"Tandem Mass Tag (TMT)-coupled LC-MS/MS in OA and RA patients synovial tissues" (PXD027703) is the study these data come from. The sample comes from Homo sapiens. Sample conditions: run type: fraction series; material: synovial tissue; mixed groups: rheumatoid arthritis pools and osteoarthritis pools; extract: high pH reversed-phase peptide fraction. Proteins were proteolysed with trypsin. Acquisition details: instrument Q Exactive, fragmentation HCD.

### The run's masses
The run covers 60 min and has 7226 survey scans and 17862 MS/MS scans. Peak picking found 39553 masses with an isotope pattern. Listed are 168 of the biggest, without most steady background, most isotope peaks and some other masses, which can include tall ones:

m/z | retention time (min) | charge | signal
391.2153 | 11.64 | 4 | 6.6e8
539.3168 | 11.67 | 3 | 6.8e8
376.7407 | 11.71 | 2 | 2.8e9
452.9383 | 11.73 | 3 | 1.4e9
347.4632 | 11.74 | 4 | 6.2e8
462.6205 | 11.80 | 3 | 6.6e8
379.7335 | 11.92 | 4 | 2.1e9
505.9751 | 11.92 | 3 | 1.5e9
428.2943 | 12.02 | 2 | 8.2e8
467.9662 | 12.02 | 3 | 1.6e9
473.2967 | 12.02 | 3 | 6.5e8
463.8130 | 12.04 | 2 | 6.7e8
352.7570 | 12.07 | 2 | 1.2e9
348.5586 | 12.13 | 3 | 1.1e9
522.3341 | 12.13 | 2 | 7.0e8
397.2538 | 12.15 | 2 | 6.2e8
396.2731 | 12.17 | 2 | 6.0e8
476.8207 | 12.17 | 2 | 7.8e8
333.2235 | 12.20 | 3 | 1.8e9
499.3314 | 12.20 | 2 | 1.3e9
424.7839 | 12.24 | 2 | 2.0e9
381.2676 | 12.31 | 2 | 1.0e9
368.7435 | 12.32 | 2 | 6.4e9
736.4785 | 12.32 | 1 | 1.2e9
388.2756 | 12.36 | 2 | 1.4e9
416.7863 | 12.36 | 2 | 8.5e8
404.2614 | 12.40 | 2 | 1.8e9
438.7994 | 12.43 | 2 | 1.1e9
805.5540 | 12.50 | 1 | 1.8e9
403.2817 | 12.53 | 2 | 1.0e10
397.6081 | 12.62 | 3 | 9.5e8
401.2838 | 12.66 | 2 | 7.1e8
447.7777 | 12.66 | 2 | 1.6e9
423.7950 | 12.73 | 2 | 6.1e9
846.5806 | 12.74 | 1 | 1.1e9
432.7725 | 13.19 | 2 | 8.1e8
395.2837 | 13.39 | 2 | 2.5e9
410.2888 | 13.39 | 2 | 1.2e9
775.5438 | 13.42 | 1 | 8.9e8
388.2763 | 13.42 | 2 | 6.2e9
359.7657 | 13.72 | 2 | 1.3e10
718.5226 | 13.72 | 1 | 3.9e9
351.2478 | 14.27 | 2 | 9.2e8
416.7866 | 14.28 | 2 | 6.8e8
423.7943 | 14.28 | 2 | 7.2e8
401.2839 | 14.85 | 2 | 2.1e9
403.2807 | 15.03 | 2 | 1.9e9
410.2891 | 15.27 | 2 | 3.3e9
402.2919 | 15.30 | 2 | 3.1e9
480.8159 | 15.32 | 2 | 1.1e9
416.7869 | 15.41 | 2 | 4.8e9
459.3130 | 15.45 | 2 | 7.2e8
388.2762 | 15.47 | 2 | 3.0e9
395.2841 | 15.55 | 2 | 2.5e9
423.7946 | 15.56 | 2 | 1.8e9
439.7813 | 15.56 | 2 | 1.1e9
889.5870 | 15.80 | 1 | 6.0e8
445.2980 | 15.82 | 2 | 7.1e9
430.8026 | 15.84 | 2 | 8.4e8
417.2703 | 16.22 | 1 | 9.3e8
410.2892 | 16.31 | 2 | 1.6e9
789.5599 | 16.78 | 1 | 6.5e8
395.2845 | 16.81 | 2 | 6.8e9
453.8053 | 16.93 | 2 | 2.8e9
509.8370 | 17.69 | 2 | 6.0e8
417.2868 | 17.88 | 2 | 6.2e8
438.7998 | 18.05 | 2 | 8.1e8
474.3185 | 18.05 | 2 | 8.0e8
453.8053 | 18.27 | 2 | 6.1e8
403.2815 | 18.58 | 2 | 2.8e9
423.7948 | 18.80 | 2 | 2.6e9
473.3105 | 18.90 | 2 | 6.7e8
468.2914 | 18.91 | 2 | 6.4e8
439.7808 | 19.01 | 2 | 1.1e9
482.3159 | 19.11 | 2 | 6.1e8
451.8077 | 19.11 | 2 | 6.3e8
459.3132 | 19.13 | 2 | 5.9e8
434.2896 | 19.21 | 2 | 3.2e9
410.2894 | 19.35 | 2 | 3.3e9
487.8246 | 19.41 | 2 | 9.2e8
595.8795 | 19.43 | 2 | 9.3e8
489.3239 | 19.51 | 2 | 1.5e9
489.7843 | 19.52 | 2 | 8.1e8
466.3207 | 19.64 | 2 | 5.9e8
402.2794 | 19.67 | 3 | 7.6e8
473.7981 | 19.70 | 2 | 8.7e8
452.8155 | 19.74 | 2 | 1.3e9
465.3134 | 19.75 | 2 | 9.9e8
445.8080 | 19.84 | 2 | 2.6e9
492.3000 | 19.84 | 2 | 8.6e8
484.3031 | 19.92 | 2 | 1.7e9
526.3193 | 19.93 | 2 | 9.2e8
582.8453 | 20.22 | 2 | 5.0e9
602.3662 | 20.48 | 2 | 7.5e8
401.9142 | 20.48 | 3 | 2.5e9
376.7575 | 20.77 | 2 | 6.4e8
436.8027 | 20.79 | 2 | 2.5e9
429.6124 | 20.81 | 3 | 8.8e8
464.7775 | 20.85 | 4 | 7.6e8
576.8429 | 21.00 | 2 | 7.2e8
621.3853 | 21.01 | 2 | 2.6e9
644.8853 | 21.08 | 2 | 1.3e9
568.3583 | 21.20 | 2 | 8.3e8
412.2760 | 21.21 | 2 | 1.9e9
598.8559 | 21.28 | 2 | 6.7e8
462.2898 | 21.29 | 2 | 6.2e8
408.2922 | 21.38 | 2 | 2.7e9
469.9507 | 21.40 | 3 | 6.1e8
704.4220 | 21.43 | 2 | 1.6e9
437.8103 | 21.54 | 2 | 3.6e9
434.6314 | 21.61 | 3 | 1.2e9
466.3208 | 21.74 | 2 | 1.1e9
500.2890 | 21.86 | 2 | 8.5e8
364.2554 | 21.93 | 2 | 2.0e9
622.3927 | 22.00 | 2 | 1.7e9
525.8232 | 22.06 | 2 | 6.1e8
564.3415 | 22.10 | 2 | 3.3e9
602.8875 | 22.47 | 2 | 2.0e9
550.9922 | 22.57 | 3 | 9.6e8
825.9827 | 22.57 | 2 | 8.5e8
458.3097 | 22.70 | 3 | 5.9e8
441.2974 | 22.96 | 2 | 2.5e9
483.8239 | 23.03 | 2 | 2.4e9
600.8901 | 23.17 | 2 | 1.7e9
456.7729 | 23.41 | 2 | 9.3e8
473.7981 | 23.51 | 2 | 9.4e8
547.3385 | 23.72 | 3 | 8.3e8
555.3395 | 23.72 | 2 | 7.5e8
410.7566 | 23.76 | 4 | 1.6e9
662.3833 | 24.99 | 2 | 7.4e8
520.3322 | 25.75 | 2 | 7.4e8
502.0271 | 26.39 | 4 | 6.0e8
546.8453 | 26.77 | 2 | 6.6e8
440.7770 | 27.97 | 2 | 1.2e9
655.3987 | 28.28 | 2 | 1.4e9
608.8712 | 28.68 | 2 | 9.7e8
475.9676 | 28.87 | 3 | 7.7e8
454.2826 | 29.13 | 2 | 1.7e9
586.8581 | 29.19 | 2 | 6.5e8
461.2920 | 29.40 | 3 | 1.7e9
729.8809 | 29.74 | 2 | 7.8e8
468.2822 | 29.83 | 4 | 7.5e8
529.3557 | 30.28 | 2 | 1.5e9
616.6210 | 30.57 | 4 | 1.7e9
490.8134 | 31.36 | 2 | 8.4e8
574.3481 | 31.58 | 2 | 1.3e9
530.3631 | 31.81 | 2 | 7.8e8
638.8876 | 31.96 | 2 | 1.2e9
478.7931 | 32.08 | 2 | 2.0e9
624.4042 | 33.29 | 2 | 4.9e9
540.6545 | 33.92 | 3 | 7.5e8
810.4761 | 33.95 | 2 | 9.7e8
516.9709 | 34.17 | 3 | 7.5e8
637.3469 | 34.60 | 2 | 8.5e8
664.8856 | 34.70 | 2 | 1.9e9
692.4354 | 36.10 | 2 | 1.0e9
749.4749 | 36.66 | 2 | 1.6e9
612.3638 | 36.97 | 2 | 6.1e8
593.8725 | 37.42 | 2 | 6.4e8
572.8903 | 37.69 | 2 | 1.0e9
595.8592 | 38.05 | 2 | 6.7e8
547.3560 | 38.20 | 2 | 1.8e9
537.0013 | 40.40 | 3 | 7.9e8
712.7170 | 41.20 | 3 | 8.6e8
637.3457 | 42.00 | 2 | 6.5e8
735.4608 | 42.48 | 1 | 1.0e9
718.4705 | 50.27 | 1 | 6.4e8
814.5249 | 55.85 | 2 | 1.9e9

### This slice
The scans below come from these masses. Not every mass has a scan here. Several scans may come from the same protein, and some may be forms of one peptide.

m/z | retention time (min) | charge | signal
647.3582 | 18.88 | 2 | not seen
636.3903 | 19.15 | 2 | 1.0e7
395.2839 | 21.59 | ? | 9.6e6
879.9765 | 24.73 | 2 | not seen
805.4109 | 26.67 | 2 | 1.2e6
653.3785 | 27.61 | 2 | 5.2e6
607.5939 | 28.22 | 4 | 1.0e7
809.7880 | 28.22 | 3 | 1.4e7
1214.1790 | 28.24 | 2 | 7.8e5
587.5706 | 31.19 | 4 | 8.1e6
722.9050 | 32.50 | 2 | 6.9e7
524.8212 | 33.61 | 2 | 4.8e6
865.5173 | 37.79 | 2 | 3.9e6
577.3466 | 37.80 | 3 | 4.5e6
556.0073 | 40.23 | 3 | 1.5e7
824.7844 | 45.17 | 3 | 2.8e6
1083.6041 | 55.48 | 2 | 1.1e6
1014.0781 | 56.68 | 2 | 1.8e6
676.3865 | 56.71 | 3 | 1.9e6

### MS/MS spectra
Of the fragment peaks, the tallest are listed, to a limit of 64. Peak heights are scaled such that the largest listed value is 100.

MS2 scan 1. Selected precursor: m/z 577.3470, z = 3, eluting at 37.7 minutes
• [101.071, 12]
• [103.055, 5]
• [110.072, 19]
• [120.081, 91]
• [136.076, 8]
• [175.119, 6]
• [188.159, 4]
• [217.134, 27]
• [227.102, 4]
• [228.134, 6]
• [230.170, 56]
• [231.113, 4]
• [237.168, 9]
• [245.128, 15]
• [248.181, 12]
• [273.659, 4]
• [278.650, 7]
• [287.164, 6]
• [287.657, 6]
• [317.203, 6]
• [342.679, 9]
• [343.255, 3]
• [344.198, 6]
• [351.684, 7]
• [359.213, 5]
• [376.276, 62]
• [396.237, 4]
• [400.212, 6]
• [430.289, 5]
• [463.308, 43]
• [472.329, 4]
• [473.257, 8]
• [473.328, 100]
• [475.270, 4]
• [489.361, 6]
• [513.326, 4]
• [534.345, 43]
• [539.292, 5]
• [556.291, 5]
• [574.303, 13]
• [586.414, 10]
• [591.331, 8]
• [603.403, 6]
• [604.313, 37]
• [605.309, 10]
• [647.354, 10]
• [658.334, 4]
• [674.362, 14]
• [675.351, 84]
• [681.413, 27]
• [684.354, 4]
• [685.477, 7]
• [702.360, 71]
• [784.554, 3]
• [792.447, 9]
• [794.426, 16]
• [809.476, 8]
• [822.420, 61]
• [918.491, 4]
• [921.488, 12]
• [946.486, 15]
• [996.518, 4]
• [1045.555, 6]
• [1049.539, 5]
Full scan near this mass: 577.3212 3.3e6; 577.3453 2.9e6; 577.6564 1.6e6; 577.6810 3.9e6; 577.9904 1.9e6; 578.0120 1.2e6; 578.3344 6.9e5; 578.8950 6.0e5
Explained peaks:
| m/z | ion |
|---|---|
| 376.28 | y1+ +K(+229.16) |
| 473.33 | y2+ +P |
| 237.17 | y2++ |
| 586.41 | y3+ +L |
| 685.48 | y4+ +V |
| 784.55 | y5+ +V |
| 359.21 | b1+ +(+229.16)-E |
| 473.26 | b2+ +N |
| 574.30 | b3+ +T |
| 702.36 | b4+ +Q |
| 946.49 | b6+ +PF |
| 1045.56 | b7+ +V |
| 556.29 | b3-H2O+ |
| 684.35 | b4-H2O+ |
| 918.49 | a6+ |
| 344.20 | int. PFV |
| 101.07 | imm(Q) |
| 120.08 | imm(F) |
| 230.17 | intact tag |
Best match: (+229.16)-ENTQPFVVLPK(+229.16), very strong
From: Protein Niban 1 (NIBAN1, Q9BZQ8)
Probable co-eluting peptide: (+229.16)-STGEAFVQFASK(+229.16)/3 at m/z 577.32, with y2+ 463.31, b3+ 475.27, y3+ 534.35, b4+ 604.31, b5+ 675.35, y4+ 681.41, y5+ 809.48, b6+ 822.42, b7+ 921.49

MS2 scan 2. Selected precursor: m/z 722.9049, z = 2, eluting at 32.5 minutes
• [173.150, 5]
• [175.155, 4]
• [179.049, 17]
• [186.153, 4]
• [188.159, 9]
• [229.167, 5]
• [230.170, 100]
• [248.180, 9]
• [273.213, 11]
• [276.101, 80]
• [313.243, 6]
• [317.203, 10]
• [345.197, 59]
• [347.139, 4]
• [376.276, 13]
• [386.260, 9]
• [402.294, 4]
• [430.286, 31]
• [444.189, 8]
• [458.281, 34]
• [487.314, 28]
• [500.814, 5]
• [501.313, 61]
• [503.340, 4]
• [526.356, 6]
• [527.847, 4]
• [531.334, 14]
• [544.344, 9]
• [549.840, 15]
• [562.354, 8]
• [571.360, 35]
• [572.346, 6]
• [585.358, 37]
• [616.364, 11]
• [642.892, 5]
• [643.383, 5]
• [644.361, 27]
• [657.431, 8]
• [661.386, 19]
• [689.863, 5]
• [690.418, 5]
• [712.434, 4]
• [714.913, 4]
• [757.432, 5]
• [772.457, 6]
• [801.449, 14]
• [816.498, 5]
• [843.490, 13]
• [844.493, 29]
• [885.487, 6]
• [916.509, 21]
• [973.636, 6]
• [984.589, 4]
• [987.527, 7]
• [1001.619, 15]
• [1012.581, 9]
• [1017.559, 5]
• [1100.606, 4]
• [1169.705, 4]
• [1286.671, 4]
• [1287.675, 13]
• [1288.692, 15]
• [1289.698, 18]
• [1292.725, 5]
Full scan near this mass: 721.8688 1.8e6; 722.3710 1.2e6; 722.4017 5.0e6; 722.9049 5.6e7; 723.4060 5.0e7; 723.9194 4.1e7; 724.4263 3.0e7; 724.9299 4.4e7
Explained peaks:
| m/z | ion |
|---|---|
| 179.05 | y1+ +C(+57.02) |
| 276.10 | y2+ +P |
| 347.14 | y3+ +A |
| 444.19 | y4+ +P |
| 801.45 | y5+ +K(+229.16) |
| 987.53 | y6+ +W |
| 1100.61 | y7+ +I |
| 345.20 | b1+ +(+229.16)-D |
| 458.28 | b2+ +I |
| 644.36 | b3+ +W |
| 1001.62 | b4+ +K(+229.16) |
| 501.31 | b4++ |
| 549.84 | b5++ +P |
| 1169.71 | b6+ +A |
| 585.36 | b6++ |
| 984.59 | b4-NH3+ |
| 317.20 | a1+ |
| 430.29 | a2+ |
| 616.36 | a3+ |
| 526.36 | int. K(+229.16)PA |
| 544.34 | int. WK(+229.16) |
| 657.43 | int. IWK(+229.16) |
| 712.43 | int. WK(+229.16)PA |
| 230.17 | intact tag |
Best match: (+229.16)-DIWK(+229.16)PAPC(+57.02), very strong
From: Collagen alpha-2(V) chain (COL5A2, P05997)

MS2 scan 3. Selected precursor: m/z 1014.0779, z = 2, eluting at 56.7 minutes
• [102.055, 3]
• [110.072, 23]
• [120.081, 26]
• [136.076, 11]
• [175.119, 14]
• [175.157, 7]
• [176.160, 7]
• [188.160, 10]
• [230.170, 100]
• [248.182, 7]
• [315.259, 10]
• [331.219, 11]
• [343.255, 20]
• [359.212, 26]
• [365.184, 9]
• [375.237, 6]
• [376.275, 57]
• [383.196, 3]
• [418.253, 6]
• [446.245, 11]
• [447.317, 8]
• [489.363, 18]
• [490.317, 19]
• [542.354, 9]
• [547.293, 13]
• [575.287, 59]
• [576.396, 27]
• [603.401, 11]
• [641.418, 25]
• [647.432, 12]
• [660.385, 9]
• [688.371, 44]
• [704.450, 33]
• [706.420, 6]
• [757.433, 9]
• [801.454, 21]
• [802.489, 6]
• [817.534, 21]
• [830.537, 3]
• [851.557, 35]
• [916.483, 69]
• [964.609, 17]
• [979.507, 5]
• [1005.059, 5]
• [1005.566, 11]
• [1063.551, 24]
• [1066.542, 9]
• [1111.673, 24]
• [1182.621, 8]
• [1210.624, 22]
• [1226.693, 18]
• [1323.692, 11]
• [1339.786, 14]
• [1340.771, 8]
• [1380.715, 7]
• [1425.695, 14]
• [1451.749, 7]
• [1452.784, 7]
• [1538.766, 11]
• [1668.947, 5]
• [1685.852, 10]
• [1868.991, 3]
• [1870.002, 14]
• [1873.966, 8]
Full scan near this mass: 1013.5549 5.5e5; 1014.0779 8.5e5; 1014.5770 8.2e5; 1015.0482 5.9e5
Explained peaks:
| m/z | ion |
|---|---|
| 376.28 | y1+ +K(+229.16) |
| 489.36 | y2+ +L |
| 576.40 | y3+ +S |
| 647.43 | y4+ +A |
| 704.45 | y5+ +G |
| 817.53 | y6+ +L |
| 964.61 | y7+ +F |
| 1111.67 | y8+ +F |
| 1226.69 | y9+ +D |
| 1339.79 | y10+ +I |
| 1668.95 | y13+ +SEI |
| 359.21 | b1+ +(+229.16)-E |
| 446.25 | b2+ +S |
| 575.29 | b3+ +E |
| 688.37 | b4+ +I |
| 801.45 | b5+ +I |
| 916.48 | b6+ +D |
| 1063.55 | b7+ +F |
| 1210.62 | b8+ +F |
| 1323.69 | b9+ +L |
| 1380.72 | b10+ +G |
| 1451.75 | b11+ +A |
| 331.22 | a1+ |
| 418.25 | a2+ |
| 547.29 | a3+ |
| 1182.62 | a8+ |
| 1005.06 | parent-H2O++ |
| 1005.57 | parent-NH3++ |
| 102.06 | imm(E) |
| 120.08 | imm(F) |
| 230.17 | intact tag |
Best match: (+229.16)-ESEIIDFFLGASLK(+229.16), very strong
From: Small ribosomal subunit protein uS5 (RPS2, P15880)
Probable co-eluting peptide: (+229.16)-LFIGGLSFETTEESLR/2 at m/z 1014.55, with y1+ 175.12, y3+ 375.24, b6+ 830.54, y13+ 1425.70, y14+ 1538.77

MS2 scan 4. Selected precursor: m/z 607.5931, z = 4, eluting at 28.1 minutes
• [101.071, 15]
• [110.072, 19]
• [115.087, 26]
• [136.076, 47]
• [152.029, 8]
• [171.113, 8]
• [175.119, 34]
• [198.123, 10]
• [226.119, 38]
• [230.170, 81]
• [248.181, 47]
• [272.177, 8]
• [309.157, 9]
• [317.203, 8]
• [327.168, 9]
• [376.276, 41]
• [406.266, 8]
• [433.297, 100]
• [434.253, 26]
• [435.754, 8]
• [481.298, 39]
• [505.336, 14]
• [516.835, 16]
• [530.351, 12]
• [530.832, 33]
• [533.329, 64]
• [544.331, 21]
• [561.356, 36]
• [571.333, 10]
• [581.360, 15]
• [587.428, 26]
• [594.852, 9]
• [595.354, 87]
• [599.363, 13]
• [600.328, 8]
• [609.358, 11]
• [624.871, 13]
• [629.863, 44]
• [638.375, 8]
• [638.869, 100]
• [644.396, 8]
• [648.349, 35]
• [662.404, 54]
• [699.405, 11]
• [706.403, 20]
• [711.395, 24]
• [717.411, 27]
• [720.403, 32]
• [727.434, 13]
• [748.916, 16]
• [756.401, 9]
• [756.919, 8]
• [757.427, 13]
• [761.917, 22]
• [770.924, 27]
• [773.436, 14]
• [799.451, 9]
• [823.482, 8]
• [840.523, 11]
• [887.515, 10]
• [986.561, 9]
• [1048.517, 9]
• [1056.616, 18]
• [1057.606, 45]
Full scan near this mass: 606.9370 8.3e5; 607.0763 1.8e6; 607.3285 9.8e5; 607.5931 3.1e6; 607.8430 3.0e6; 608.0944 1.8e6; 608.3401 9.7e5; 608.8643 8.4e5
Explained peaks:
| m/z | ion |
|---|---|
| 376.28 | y1+ +K(+229.16) |
| 433.30 | y2+ +G |
| 561.36 | y3+ +Q |
| 662.40 | y4+ +T |
| 887.52 | y6+ +PQ |
| 587.43 | b1+ +(+229.16)-K(+229.16) |
| 481.30 | b4++ +PYN |
| 530.83 | b5++ +V |
| 595.35 | b6++ +E |
| 638.87 | b7++ +S |
| 720.40 | b8++ +Y |
| 770.92 | b9++ +T |
| 544.33 | y3-NH3+ |
| 644.40 | y4-H2O+ |
| 773.44 | y5-NH3+ |
| 629.86 | b7-H2O++ |
| 711.40 | b8-H2O++ |
| 761.92 | b9-H2O++ |
| 198.12 | int. PQ-CO |
| 226.12 | int. PQ |
| 309.16 | int. TPQ-H2O |
| 327.17 | int. TPQ |
| 101.07 | imm(Q) |
| 136.08 | imm(Y) |
| 230.17 | intact tag |
Best match: (+229.16)-K(+229.16)PYNVESYTPQTQGK(+229.16), very strong
From: Complement component C8 beta chain (C8B, P07358)

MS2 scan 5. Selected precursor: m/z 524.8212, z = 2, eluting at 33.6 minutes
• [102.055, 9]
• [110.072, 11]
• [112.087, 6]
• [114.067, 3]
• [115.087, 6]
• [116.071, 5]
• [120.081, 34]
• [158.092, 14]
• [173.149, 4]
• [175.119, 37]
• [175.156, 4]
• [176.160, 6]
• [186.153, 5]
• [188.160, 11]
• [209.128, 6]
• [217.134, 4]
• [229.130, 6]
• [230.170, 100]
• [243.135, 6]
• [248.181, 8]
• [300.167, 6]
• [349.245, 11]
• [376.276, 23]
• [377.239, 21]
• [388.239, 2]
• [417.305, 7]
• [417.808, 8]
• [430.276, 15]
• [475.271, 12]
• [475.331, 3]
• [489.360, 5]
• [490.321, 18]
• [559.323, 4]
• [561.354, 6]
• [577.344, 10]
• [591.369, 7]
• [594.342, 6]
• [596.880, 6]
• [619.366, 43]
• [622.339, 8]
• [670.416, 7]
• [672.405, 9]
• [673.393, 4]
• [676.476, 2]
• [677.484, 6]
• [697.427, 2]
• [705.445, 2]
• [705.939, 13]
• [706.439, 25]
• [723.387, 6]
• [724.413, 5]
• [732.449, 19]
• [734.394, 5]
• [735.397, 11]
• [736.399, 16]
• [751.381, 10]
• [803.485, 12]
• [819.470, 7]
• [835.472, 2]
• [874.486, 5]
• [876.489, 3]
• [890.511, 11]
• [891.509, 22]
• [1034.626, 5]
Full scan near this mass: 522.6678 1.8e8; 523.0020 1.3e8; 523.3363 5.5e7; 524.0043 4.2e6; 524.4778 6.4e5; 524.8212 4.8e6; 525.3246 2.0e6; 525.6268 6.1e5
Explained peaks:
| m/z | ion |
|---|---|
| 175.12 | y1+ +R |
| 430.28 | y4+ +IAA |
| 559.32 | y5+ +E |
| 672.41 | y6+ +I |
| 377.24 | b1+ +(+229.16)-F |
| 490.32 | b2+ +I |
| 619.37 | b3+ +E |
| 732.45 | b4+ +I |
| 803.49 | b5+ +A |
| 158.09 | y1-NH3+ |
| 229.13 | y2-NH3+ |
| 300.17 | y3-NH3+ |
| 349.25 | a1+ |
| 591.37 | a3+ |
| 102.06 | imm(E) |
| 112.09 | imm(R-NH3) |
| 120.08 | imm(F) |
| 230.17 | intact tag |
Best match: (+229.16)-FIEIAAR, very strong
From: Heterogeneous nuclear ribonucleoprotein U (HNRNPU, Q00839)

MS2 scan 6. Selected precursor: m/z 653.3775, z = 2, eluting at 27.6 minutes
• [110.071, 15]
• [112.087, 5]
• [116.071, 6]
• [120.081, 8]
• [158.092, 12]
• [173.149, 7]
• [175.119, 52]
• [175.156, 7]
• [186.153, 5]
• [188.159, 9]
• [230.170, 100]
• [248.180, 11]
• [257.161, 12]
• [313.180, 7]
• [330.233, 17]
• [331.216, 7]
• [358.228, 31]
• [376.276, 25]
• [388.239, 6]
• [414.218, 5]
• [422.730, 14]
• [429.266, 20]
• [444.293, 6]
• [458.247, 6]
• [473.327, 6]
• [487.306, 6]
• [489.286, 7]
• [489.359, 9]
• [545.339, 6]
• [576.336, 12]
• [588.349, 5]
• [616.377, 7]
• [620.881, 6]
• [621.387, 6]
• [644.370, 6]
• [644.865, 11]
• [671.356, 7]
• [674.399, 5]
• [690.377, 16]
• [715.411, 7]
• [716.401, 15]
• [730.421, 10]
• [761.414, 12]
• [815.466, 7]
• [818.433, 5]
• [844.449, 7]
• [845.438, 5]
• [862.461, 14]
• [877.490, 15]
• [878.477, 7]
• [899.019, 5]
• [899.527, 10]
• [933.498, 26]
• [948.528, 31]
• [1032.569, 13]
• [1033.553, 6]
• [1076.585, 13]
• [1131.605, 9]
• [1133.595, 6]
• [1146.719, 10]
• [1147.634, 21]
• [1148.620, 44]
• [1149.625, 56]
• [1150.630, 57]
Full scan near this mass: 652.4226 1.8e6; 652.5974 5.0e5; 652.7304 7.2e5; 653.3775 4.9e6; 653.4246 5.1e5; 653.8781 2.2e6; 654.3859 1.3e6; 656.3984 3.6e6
Explained peaks:
| m/z | ion |
|---|---|
| 175.12 | y1+ +R |
| 444.29 | y4+ +AVV |
| 545.34 | y5+ +T |
| 616.38 | y6+ +A |
| 730.42 | y7+ +N |
| 877.49 | y8+ +F |
| 948.53 | y9+ +A |
| 358.23 | b1+ +(+229.16)-Q |
| 429.27 | b2+ +A |
| 576.34 | b3+ +F |
| 690.38 | b4+ +N |
| 761.41 | b5+ +A |
| 862.46 | b6+ +T |
| 933.50 | b7+ +A |
| 1032.57 | b8+ +V |
| 158.09 | y1-NH3+ |
| 257.16 | y2-NH3+ |
| 844.45 | b6-H2O+ |
| 845.44 | b6-NH3+ |
| 330.23 | a1+ |
| 644.37 | parent-H2O++ |
| 644.87 | parent-NH3++ |
| 112.09 | imm(R-NH3) |
| 120.08 | imm(F) |
| 230.17 | intact tag |
Best match: (+229.16)-QAFNATAVVR, very strong
From: Calcium/calmodulin-dependent protein kinase type 1 (CAMK1, Q14012) (or a close relative)

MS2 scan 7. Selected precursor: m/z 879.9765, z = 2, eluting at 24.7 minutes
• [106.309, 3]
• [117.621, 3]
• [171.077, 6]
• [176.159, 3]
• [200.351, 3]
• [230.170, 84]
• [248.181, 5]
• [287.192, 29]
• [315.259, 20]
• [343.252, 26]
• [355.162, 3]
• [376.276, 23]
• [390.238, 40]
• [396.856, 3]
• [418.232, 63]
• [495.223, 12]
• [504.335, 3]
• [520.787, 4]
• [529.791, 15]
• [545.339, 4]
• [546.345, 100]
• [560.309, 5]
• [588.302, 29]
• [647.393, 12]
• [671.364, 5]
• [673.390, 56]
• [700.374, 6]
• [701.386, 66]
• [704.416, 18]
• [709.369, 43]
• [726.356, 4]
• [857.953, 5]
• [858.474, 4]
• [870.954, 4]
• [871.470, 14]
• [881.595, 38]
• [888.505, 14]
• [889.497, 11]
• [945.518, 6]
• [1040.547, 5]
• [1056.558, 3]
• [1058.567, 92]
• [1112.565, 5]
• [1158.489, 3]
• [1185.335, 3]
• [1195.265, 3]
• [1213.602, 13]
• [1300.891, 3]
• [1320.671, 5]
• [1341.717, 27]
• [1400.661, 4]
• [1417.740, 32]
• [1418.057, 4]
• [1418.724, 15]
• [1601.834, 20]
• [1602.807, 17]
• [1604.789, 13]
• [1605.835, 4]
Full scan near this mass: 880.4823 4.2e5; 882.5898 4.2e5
Explained peaks:
| m/z | ion |
|---|---|
| 376.28 | y1+ +K(+229.16) |
| 546.35 | y3+ +P(+15.99)G |
| 647.39 | y4+ +T |
| 704.42 | y5+ +G |
| 888.51 | y7+ +P(+15.99)A |
| 945.52 | y8+ +G |
| 1058.57 | y9+ +P(+15.99) |
| 529.79 | y9++ |
| 1341.72 | y12+ +P(+15.99)GL |
| 671.36 | y12++ |
| 287.19 | b1+ +(+229.16)-G |
| 418.23 | b2+ +M |
| 588.30 | b4+ +P(+15.99)G |
| 701.39 | b5+ +L |
| 1112.57 | b10+ |
| 1213.60 | b11+ +T |
| 1040.55 | y9-H2O+ |
| 520.79 | y9-H2O++ |
| 390.24 | a2+ |
| 560.31 | a4+ |
| 673.39 | a5+ |
| 171.08 | int. P(+15.99)G |
| 355.16 | int. P(+15.99)GP(+15.99)A |
| 230.17 | intact tag |
Best match: (+229.16)-GMP(+15.99)GLP(+15.99)GP(+15.99)AGTP(+15.99)GK(+229.16), moderate
From: Collagen alpha-2(V) chain (COL5A2, P05997), if the peptide is right

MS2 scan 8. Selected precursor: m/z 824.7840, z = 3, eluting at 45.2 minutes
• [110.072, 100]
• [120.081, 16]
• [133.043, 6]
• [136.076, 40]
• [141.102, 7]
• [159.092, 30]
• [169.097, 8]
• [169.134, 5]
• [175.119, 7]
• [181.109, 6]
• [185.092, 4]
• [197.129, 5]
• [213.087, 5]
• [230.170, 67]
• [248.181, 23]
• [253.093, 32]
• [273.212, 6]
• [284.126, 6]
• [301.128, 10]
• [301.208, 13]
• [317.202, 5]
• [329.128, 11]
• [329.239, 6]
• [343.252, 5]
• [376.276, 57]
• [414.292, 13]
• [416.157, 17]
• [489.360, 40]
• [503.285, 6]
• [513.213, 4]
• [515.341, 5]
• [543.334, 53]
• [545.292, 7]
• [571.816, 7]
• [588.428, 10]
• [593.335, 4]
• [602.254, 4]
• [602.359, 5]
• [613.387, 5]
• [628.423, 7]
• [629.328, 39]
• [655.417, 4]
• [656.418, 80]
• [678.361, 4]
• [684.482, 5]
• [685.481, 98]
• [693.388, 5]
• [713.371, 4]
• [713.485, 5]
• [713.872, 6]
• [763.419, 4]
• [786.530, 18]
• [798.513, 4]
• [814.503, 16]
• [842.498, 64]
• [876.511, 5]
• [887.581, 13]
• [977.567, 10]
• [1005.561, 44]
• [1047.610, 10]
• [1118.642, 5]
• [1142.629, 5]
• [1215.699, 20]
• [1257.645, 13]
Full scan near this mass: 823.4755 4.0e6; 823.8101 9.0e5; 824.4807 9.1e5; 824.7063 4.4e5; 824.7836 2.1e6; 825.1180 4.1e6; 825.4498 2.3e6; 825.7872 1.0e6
Explained peaks:
| m/z | ion |
|---|---|
| 376.28 | y1+ +K(+229.16) |
| 489.36 | y2+ +L |
| 588.43 | y3+ +V |
| 685.48 | y4+ +P |
| 786.53 | y5+ +T |
| 887.58 | y6+ +T |
| 1047.61 | y7+ +C(+57.02) |
| 1118.64 | y8+ +A |
| 1215.70 | y9+ +P |
| 301.21 | b1+ +(+229.16)-A |
| 414.29 | b2+ +I |
| 543.33 | b3+ +E |
| 656.42 | b4+ +L |
| 842.50 | b5+ +W |
| 1005.56 | b6+ +Y |
| 1142.63 | b7+ +H |
| 571.82 | b7++ |
| 1257.65 | b8+ +D |
| 629.33 | b8++ |
| 713.37 | b10++ +PA |
| 273.21 | a1+ |
| 515.34 | a3+ |
| 628.42 | a4+ |
| 814.50 | a5+ |
| 977.57 | a6+ |
| 141.10 | int. PA-CO |
| 169.10 | int. PA |
| 169.13 | int. PV-CO |
| 185.09 | int. DP-CO |
| 197.13 | int. PV |
| 213.09 | int. DP |
| 253.09 | int. HD |
| 284.13 | int. DPA |
| 301.13 | int. YH |
| 329.13 | int. PAC(+57.02) |
| 416.16 | int. YHD |
| 513.21 | int. YHDP |
| 110.07 | imm(H) |
| 133.04 | imm(C(cam)) |
| 136.08 | imm(Y) |
| 159.09 | imm(W) |
| 230.17 | intact tag |
| 713.87 | b10++ 13C |
Best match: (+229.16)-AIELWYHDPAC(+57.02)TTPVLK(+229.16), very strong
From: Exportin-7 (XPO7, Q9UIA9)

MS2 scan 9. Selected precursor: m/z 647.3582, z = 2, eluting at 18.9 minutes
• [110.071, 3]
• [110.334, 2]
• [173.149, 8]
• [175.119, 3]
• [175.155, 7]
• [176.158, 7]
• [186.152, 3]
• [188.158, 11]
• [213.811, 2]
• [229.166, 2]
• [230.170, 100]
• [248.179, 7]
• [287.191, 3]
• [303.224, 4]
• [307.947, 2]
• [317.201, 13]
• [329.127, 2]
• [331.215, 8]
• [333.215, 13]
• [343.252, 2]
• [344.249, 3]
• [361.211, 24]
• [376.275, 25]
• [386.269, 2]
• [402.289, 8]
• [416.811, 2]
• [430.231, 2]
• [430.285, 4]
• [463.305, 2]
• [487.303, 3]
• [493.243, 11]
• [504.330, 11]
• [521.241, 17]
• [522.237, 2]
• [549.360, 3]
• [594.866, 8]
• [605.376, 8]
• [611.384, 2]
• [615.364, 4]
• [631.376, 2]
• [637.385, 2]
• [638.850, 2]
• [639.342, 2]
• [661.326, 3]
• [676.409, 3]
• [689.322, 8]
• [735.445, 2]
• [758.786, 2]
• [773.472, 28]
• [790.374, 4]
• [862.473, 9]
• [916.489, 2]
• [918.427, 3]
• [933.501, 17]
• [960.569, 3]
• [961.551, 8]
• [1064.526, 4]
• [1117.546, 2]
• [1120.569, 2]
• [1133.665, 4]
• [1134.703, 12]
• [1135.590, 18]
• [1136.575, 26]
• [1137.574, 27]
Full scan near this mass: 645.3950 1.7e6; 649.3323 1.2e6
Explained peaks:
| m/z | ion |
|---|---|
| 376.28 | y1+ +K(+229.16) |
| 504.33 | y2+ +Q |
| 605.38 | y3+ +T |
| 676.41 | y4+ +A |
| 773.47 | y5+ +P |
| 933.50 | y6+ +C(+57.02) |
| 361.21 | b1+ +(+229.16)-M |
| 521.24 | b2+ +C(+57.02) |
| 689.32 | b4+ +PA |
| 790.37 | b5+ +T |
| 918.43 | b6+ +Q |
| 487.30 | y2-NH3+ |
| 916.49 | y6-NH3+ |
| 333.22 | a1+ |
| 493.24 | a2+ |
| 638.85 | parent-NH3++ |
| 329.13 | int. C(+57.02)PA |
| 230.17 | intact tag |
Best match: (+229.16)-MC(+57.02)PATQK(+229.16), very strong
From: Pinin (PNN, Q9H307)

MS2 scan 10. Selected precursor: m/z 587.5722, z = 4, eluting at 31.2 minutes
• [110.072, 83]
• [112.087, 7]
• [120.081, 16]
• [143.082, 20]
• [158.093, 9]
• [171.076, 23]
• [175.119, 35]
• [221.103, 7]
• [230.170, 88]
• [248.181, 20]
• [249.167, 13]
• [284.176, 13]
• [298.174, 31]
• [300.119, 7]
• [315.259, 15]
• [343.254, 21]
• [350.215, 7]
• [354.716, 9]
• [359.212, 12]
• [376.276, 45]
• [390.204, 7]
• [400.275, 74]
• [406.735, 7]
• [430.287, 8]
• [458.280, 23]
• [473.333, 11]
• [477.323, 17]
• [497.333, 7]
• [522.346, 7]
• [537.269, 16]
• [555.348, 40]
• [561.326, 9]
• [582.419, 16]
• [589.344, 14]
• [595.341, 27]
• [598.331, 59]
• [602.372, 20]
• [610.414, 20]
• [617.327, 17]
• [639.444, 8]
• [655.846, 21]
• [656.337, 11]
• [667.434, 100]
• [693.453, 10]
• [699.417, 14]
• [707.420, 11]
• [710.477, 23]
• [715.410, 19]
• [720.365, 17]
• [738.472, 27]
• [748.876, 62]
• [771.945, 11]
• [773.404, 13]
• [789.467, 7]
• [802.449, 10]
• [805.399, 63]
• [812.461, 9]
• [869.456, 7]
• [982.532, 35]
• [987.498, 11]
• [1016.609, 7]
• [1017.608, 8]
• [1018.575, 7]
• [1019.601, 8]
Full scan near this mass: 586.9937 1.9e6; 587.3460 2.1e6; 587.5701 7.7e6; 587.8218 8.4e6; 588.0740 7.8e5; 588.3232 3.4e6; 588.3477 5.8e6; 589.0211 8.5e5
Explained peaks:
| m/z | ion |
|---|---|
| 175.12 | y1+ +R |
| 715.41 | y7+ |
| 812.46 | y8+ +P |
| 406.74 | y8++ |
| 982.53 | y10+ +P(+15.99)G |
| 598.33 | y12++ +GR |
| 655.85 | y13++ +D |
| 720.37 | y14++ +E |
| 748.88 | y15++ +G |
| 805.40 | y16++ +P(+15.99) |
| 537.27 | y16+++ |
| 343.25 | b1+ +(+229.16)-L |
| 400.28 | b2+ +G |
| 497.33 | b3+ +P |
| 610.41 | b4+ +L |
| 667.43 | b5+ +G |
| 738.47 | b6+ +A |
| 158.09 | y1-NH3+ |
| 315.26 | a1+ |
| 582.42 | a4+ |
| 639.44 | a5+ |
| 710.48 | a6+ |
| 143.08 | int. P(+15.99)G-CO |
| 171.08 | int. P(+15.99)G |
| 300.12 | int. P(+15.99)GE |
| 112.09 | imm(R-NH3) |
| 230.17 | intact tag |
Best match: (+229.16)-LGPLGAP(+15.99)GEDGRP(+15.99)GPP(+15.99)GSIGIR, moderate; (+229.16)-LGPLGAP(+15.99)GEDGRP(+15.99)GP(+15.99)PGSIGIR, very weak
From: Collagen alpha-2(V) chain (COL5A2, P05997), if the peptide is right

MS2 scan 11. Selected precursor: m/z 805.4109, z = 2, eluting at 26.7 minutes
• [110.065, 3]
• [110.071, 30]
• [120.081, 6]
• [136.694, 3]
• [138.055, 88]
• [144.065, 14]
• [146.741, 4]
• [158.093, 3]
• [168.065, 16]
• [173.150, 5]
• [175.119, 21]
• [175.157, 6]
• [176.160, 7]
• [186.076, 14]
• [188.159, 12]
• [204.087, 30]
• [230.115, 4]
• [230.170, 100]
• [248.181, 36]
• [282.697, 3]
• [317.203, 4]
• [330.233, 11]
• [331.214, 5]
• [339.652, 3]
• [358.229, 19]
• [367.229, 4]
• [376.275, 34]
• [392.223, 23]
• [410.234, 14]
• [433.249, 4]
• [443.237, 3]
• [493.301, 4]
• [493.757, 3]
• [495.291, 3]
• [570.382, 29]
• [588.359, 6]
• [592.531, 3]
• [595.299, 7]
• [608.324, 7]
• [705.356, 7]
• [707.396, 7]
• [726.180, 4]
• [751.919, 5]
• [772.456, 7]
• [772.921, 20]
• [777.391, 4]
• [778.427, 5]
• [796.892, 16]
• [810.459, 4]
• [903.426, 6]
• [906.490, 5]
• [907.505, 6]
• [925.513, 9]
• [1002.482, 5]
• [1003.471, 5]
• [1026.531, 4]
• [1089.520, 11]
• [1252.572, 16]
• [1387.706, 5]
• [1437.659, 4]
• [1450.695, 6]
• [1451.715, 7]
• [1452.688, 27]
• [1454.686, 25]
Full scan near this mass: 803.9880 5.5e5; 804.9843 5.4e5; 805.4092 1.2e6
Explained peaks:
| m/z | ion |
|---|---|
| 175.12 | y1+ +R |
| 903.43 | y7+ |
| 1002.48 | y8+ +V |
| 1089.52 | y9+ +S |
| 1252.57 | y10+ +Y |
| 358.23 | b1+ +(+229.16)-Q |
| 608.32 | b3+ +YS |
| 707.40 | b4+ +V |
| 778.43 | b5+ +A |
| 925.51 | b6+ +F |
| 158.09 | y1-NH3+ |
| 907.51 | b6-H2O+ |
| 330.23 | a1+ |
| 493.30 | a2+ |
| 796.89 | parent-NH3++ |
| 110.07 | imm(H) |
| 120.08 | imm(F) |
| 230.17 | intact tag |
Best match: (+229.16)-QYSVAFC(+57.02)NHVR, very strong
From: Protein Niban 1 (NIBAN1, Q9BZQ8)

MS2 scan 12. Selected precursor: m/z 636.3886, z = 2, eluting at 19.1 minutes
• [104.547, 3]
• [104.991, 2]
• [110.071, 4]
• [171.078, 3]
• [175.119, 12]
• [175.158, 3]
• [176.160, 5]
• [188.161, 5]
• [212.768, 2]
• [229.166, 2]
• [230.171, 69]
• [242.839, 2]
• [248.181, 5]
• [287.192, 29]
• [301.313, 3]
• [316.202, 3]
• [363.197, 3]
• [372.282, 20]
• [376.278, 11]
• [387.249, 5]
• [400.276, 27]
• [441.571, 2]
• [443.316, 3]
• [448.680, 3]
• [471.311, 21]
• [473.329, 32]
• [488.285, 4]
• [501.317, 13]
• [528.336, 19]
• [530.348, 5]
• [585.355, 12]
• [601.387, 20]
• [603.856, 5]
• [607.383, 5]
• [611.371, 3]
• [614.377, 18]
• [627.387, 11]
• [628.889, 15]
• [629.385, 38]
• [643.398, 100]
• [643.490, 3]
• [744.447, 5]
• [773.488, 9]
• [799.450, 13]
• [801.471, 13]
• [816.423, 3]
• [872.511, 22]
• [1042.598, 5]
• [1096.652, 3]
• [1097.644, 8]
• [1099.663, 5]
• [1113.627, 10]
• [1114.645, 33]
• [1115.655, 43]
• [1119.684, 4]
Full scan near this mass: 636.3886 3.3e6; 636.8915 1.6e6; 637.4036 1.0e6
Explained peaks:
| m/z | ion |
|---|---|
| 376.28 | y1+ +K(+229.16) |
| 473.33 | y2+ +P |
| 530.35 | y3+ +G |
| 643.40 | y4+ +P(+15.99) |
| 744.45 | y5+ +T |
| 801.47 | y6+ +G |
| 872.51 | y7+ +A |
| 287.19 | b1+ +(+229.16)-G |
| 400.28 | b2+ +I |
| 471.31 | b3+ +A |
| 528.34 | b4+ +G |
| 629.39 | b5+ +T |
| 799.45 | b7+ +P(+15.99)G |
| 611.37 | b5-H2O+ |
| 372.28 | a2+ |
| 443.32 | a3+ |
| 601.39 | a5+ |
| 627.39 | parent-H2O++ |
| 171.08 | int. P(+15.99)G |
| 230.17 | intact tag |
Best match: (+229.16)-GIAGTP(+15.99)GPK(+229.16), strong
From: Collagen alpha-2(V) chain (COL5A2, P05997)

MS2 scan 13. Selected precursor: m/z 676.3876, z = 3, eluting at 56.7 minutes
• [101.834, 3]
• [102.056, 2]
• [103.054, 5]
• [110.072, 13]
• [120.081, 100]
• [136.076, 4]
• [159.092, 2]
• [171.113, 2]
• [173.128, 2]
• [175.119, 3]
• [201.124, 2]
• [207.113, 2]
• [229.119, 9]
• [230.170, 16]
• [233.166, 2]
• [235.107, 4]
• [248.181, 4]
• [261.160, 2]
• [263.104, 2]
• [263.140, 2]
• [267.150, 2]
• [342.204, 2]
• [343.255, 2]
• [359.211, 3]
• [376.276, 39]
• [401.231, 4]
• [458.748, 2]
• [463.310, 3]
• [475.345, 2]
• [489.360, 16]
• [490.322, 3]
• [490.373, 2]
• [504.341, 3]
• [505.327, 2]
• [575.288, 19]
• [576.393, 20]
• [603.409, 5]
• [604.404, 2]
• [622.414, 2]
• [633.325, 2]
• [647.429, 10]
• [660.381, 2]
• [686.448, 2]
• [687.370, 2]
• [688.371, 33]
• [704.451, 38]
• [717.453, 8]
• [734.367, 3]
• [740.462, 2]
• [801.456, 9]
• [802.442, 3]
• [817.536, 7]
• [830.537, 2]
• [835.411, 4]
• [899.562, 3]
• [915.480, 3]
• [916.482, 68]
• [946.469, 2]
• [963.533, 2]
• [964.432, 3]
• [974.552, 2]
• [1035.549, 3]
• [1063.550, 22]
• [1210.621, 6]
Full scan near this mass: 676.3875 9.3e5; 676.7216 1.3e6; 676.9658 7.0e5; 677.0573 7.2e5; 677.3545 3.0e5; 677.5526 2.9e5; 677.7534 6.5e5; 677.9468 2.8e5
The same neutral mass as scan 3, in a different charge state and at about the same time. Shared peaks include scan 3's b7+, b8+, y1+, y2+, y3+, y4+, y5+ and y6+.
Explained peaks:
| m/z | ion |
|---|---|
| 376.28 | y1+ +K(+229.16) |
| 489.36 | y2+ +L |
| 576.39 | y3+ +S |
| 647.43 | y4+ +A |
| 704.45 | y5+ +G |
| 817.54 | y6+ +L |
| 359.21 | b1+ +(+229.16)-E |
| 575.29 | b3+ +SE |
| 688.37 | b4+ +I |
| 801.46 | b5+ +I |
| 916.48 | b6+ +D |
| 1063.55 | b7+ +F |
| 1210.62 | b8+ +F |
| 660.38 | a4+ |
| 1035.55 | a7+ |
| 171.11 | int. LG |
| 173.13 | int. SL-CO |
| 201.12 | int. SL |
| 229.12 | int. ID |
| 233.17 | int. FL-CO |
| 235.11 | int. DF-CO |
| 261.16 | int. FL |
| 263.10 | int. DF |
| 342.20 | int. IID |
| 102.06 | imm(E) |
| 120.08 | imm(F) |
| 230.17 | intact tag |
Best match: (+229.16)-ESEIIDFFLGASLK(+229.16), very strong
From: Small ribosomal subunit protein uS5 (RPS2, P15880)

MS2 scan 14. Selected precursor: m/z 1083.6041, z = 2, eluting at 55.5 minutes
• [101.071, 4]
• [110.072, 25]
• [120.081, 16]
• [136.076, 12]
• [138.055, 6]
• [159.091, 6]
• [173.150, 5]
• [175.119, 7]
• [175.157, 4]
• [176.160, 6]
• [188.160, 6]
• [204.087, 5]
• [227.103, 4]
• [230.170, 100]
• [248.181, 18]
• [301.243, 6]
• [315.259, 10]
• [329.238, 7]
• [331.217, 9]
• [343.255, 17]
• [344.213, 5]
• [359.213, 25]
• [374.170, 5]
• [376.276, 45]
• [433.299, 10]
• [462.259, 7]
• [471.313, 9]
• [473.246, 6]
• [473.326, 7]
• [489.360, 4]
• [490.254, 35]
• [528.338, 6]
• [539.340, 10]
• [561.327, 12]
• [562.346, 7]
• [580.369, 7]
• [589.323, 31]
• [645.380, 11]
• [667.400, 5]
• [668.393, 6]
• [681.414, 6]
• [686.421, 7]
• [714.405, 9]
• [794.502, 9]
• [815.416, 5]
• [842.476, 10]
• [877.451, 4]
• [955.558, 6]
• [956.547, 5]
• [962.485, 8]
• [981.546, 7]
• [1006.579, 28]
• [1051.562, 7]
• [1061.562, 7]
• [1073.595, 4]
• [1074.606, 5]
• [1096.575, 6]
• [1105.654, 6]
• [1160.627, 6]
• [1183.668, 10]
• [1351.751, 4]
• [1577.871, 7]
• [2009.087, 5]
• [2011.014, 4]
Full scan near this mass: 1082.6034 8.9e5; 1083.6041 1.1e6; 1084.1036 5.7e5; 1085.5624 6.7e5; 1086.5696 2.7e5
Explained peaks:
| m/z | ion |
|---|---|
| 376.28 | y1+ +K(+229.16) |
| 580.37 | y3+ +GF |
| 681.41 | y4+ +T |
| 794.50 | y5+ +L |
| 1006.58 | y7+ +PD |
| 1105.65 | y8+ +V |
| 1577.87 | y12+ |
| 359.21 | b1+ +(+229.16)-E |
| 490.25 | b2+ +M |
| 589.32 | b3+ +V |
| 815.42 | b5+ +PE |
| 962.49 | b6+ +F |
| 1061.56 | b7+ +V |
| 1160.63 | b8+ +V |
| 667.40 | y10-H2O++ |
| 331.22 | a1+ |
| 462.26 | a2+ |
| 561.33 | a3+ |
| 1074.61 | parent-H2O++ |
| 374.17 | int. PEF |
| 120.08 | imm(F) |
| 230.17 | intact tag |
Best match: (+229.16)-EMVPEFVVPDLTGFK(+229.16), very strong
From: Large ribosomal subunit protein mL41 (MRPL41, Q8IXM3)

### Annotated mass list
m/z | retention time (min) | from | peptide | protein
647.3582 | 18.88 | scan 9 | (+229.16)-MC(+57.02)PATQK(+229.16) | PNN
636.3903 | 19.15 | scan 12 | (+229.16)-GIAGTP(+15.99)GPK(+229.16) | COL5A2
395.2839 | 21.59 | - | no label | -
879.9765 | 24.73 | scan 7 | (+229.16)-GMP(+15.99)GLP(+15.99)GP(+15.99)AGTP(+15.99)GK(+229.16) (uncertain) | COL5A2, if the peptide is right
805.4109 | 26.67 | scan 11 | (+229.16)-QYSVAFC(+57.02)NHVR | NIBAN1
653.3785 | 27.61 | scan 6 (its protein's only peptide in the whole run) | (+229.16)-QAFNATAVVR | CAMK1 (or a close relative) (rests on one peptide)
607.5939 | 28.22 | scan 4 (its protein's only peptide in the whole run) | (+229.16)-K(+229.16)PYNVESYTPQTQGK(+229.16) | C8B (rests on one peptide)
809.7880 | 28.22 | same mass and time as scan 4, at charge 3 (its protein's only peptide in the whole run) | (+229.16)-K(+229.16)PYNVESYTPQTQGK(+229.16) | C8B (rests on one peptide)
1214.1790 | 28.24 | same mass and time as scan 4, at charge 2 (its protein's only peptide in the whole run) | (+229.16)-K(+229.16)PYNVESYTPQTQGK(+229.16) | C8B (rests on one peptide)
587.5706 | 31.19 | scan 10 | (+229.16)-LGPLGAP(+15.99)GEDGRP(+15.99)GPP(+15.99)GSIGIR (uncertain) | COL5A2, if the peptide is right
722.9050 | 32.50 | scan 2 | (+229.16)-DIWK(+229.16)PAPC(+57.02) | COL5A2
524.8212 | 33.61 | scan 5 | (+229.16)-FIEIAAR | HNRNPU
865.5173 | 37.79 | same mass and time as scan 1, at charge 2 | (+229.16)-ENTQPFVVLPK(+229.16) | NIBAN1
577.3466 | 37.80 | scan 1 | (+229.16)-ENTQPFVVLPK(+229.16) | NIBAN1
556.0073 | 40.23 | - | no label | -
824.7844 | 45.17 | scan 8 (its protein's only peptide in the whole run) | (+229.16)-AIELWYHDPAC(+57.02)TTPVLK(+229.16) | XPO7 (rests on one peptide)
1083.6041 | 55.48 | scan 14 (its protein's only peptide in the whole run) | (+229.16)-EMVPEFVVPDLTGFK(+229.16) | MRPL41 (rests on one peptide)
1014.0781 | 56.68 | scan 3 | (+229.16)-ESEIIDFFLGASLK(+229.16) | RPS2
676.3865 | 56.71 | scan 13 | (+229.16)-ESEIIDFFLGASLK(+229.16) | RPS2

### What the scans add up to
- Scans 1 and 11: 2 peptides of Protein Niban 1 (NIBAN1, Q9BZQ8). These scans cover residues 35-45 and 150-160 of its 928 residues.
- Scans 2 and 12: 2 peptides of Collagen alpha-2(V) chain (COL5A2, P05997). These scans cover residues 52-59 and 768-776 of its 1499 residues. Scans 7 and 10 may belong here too.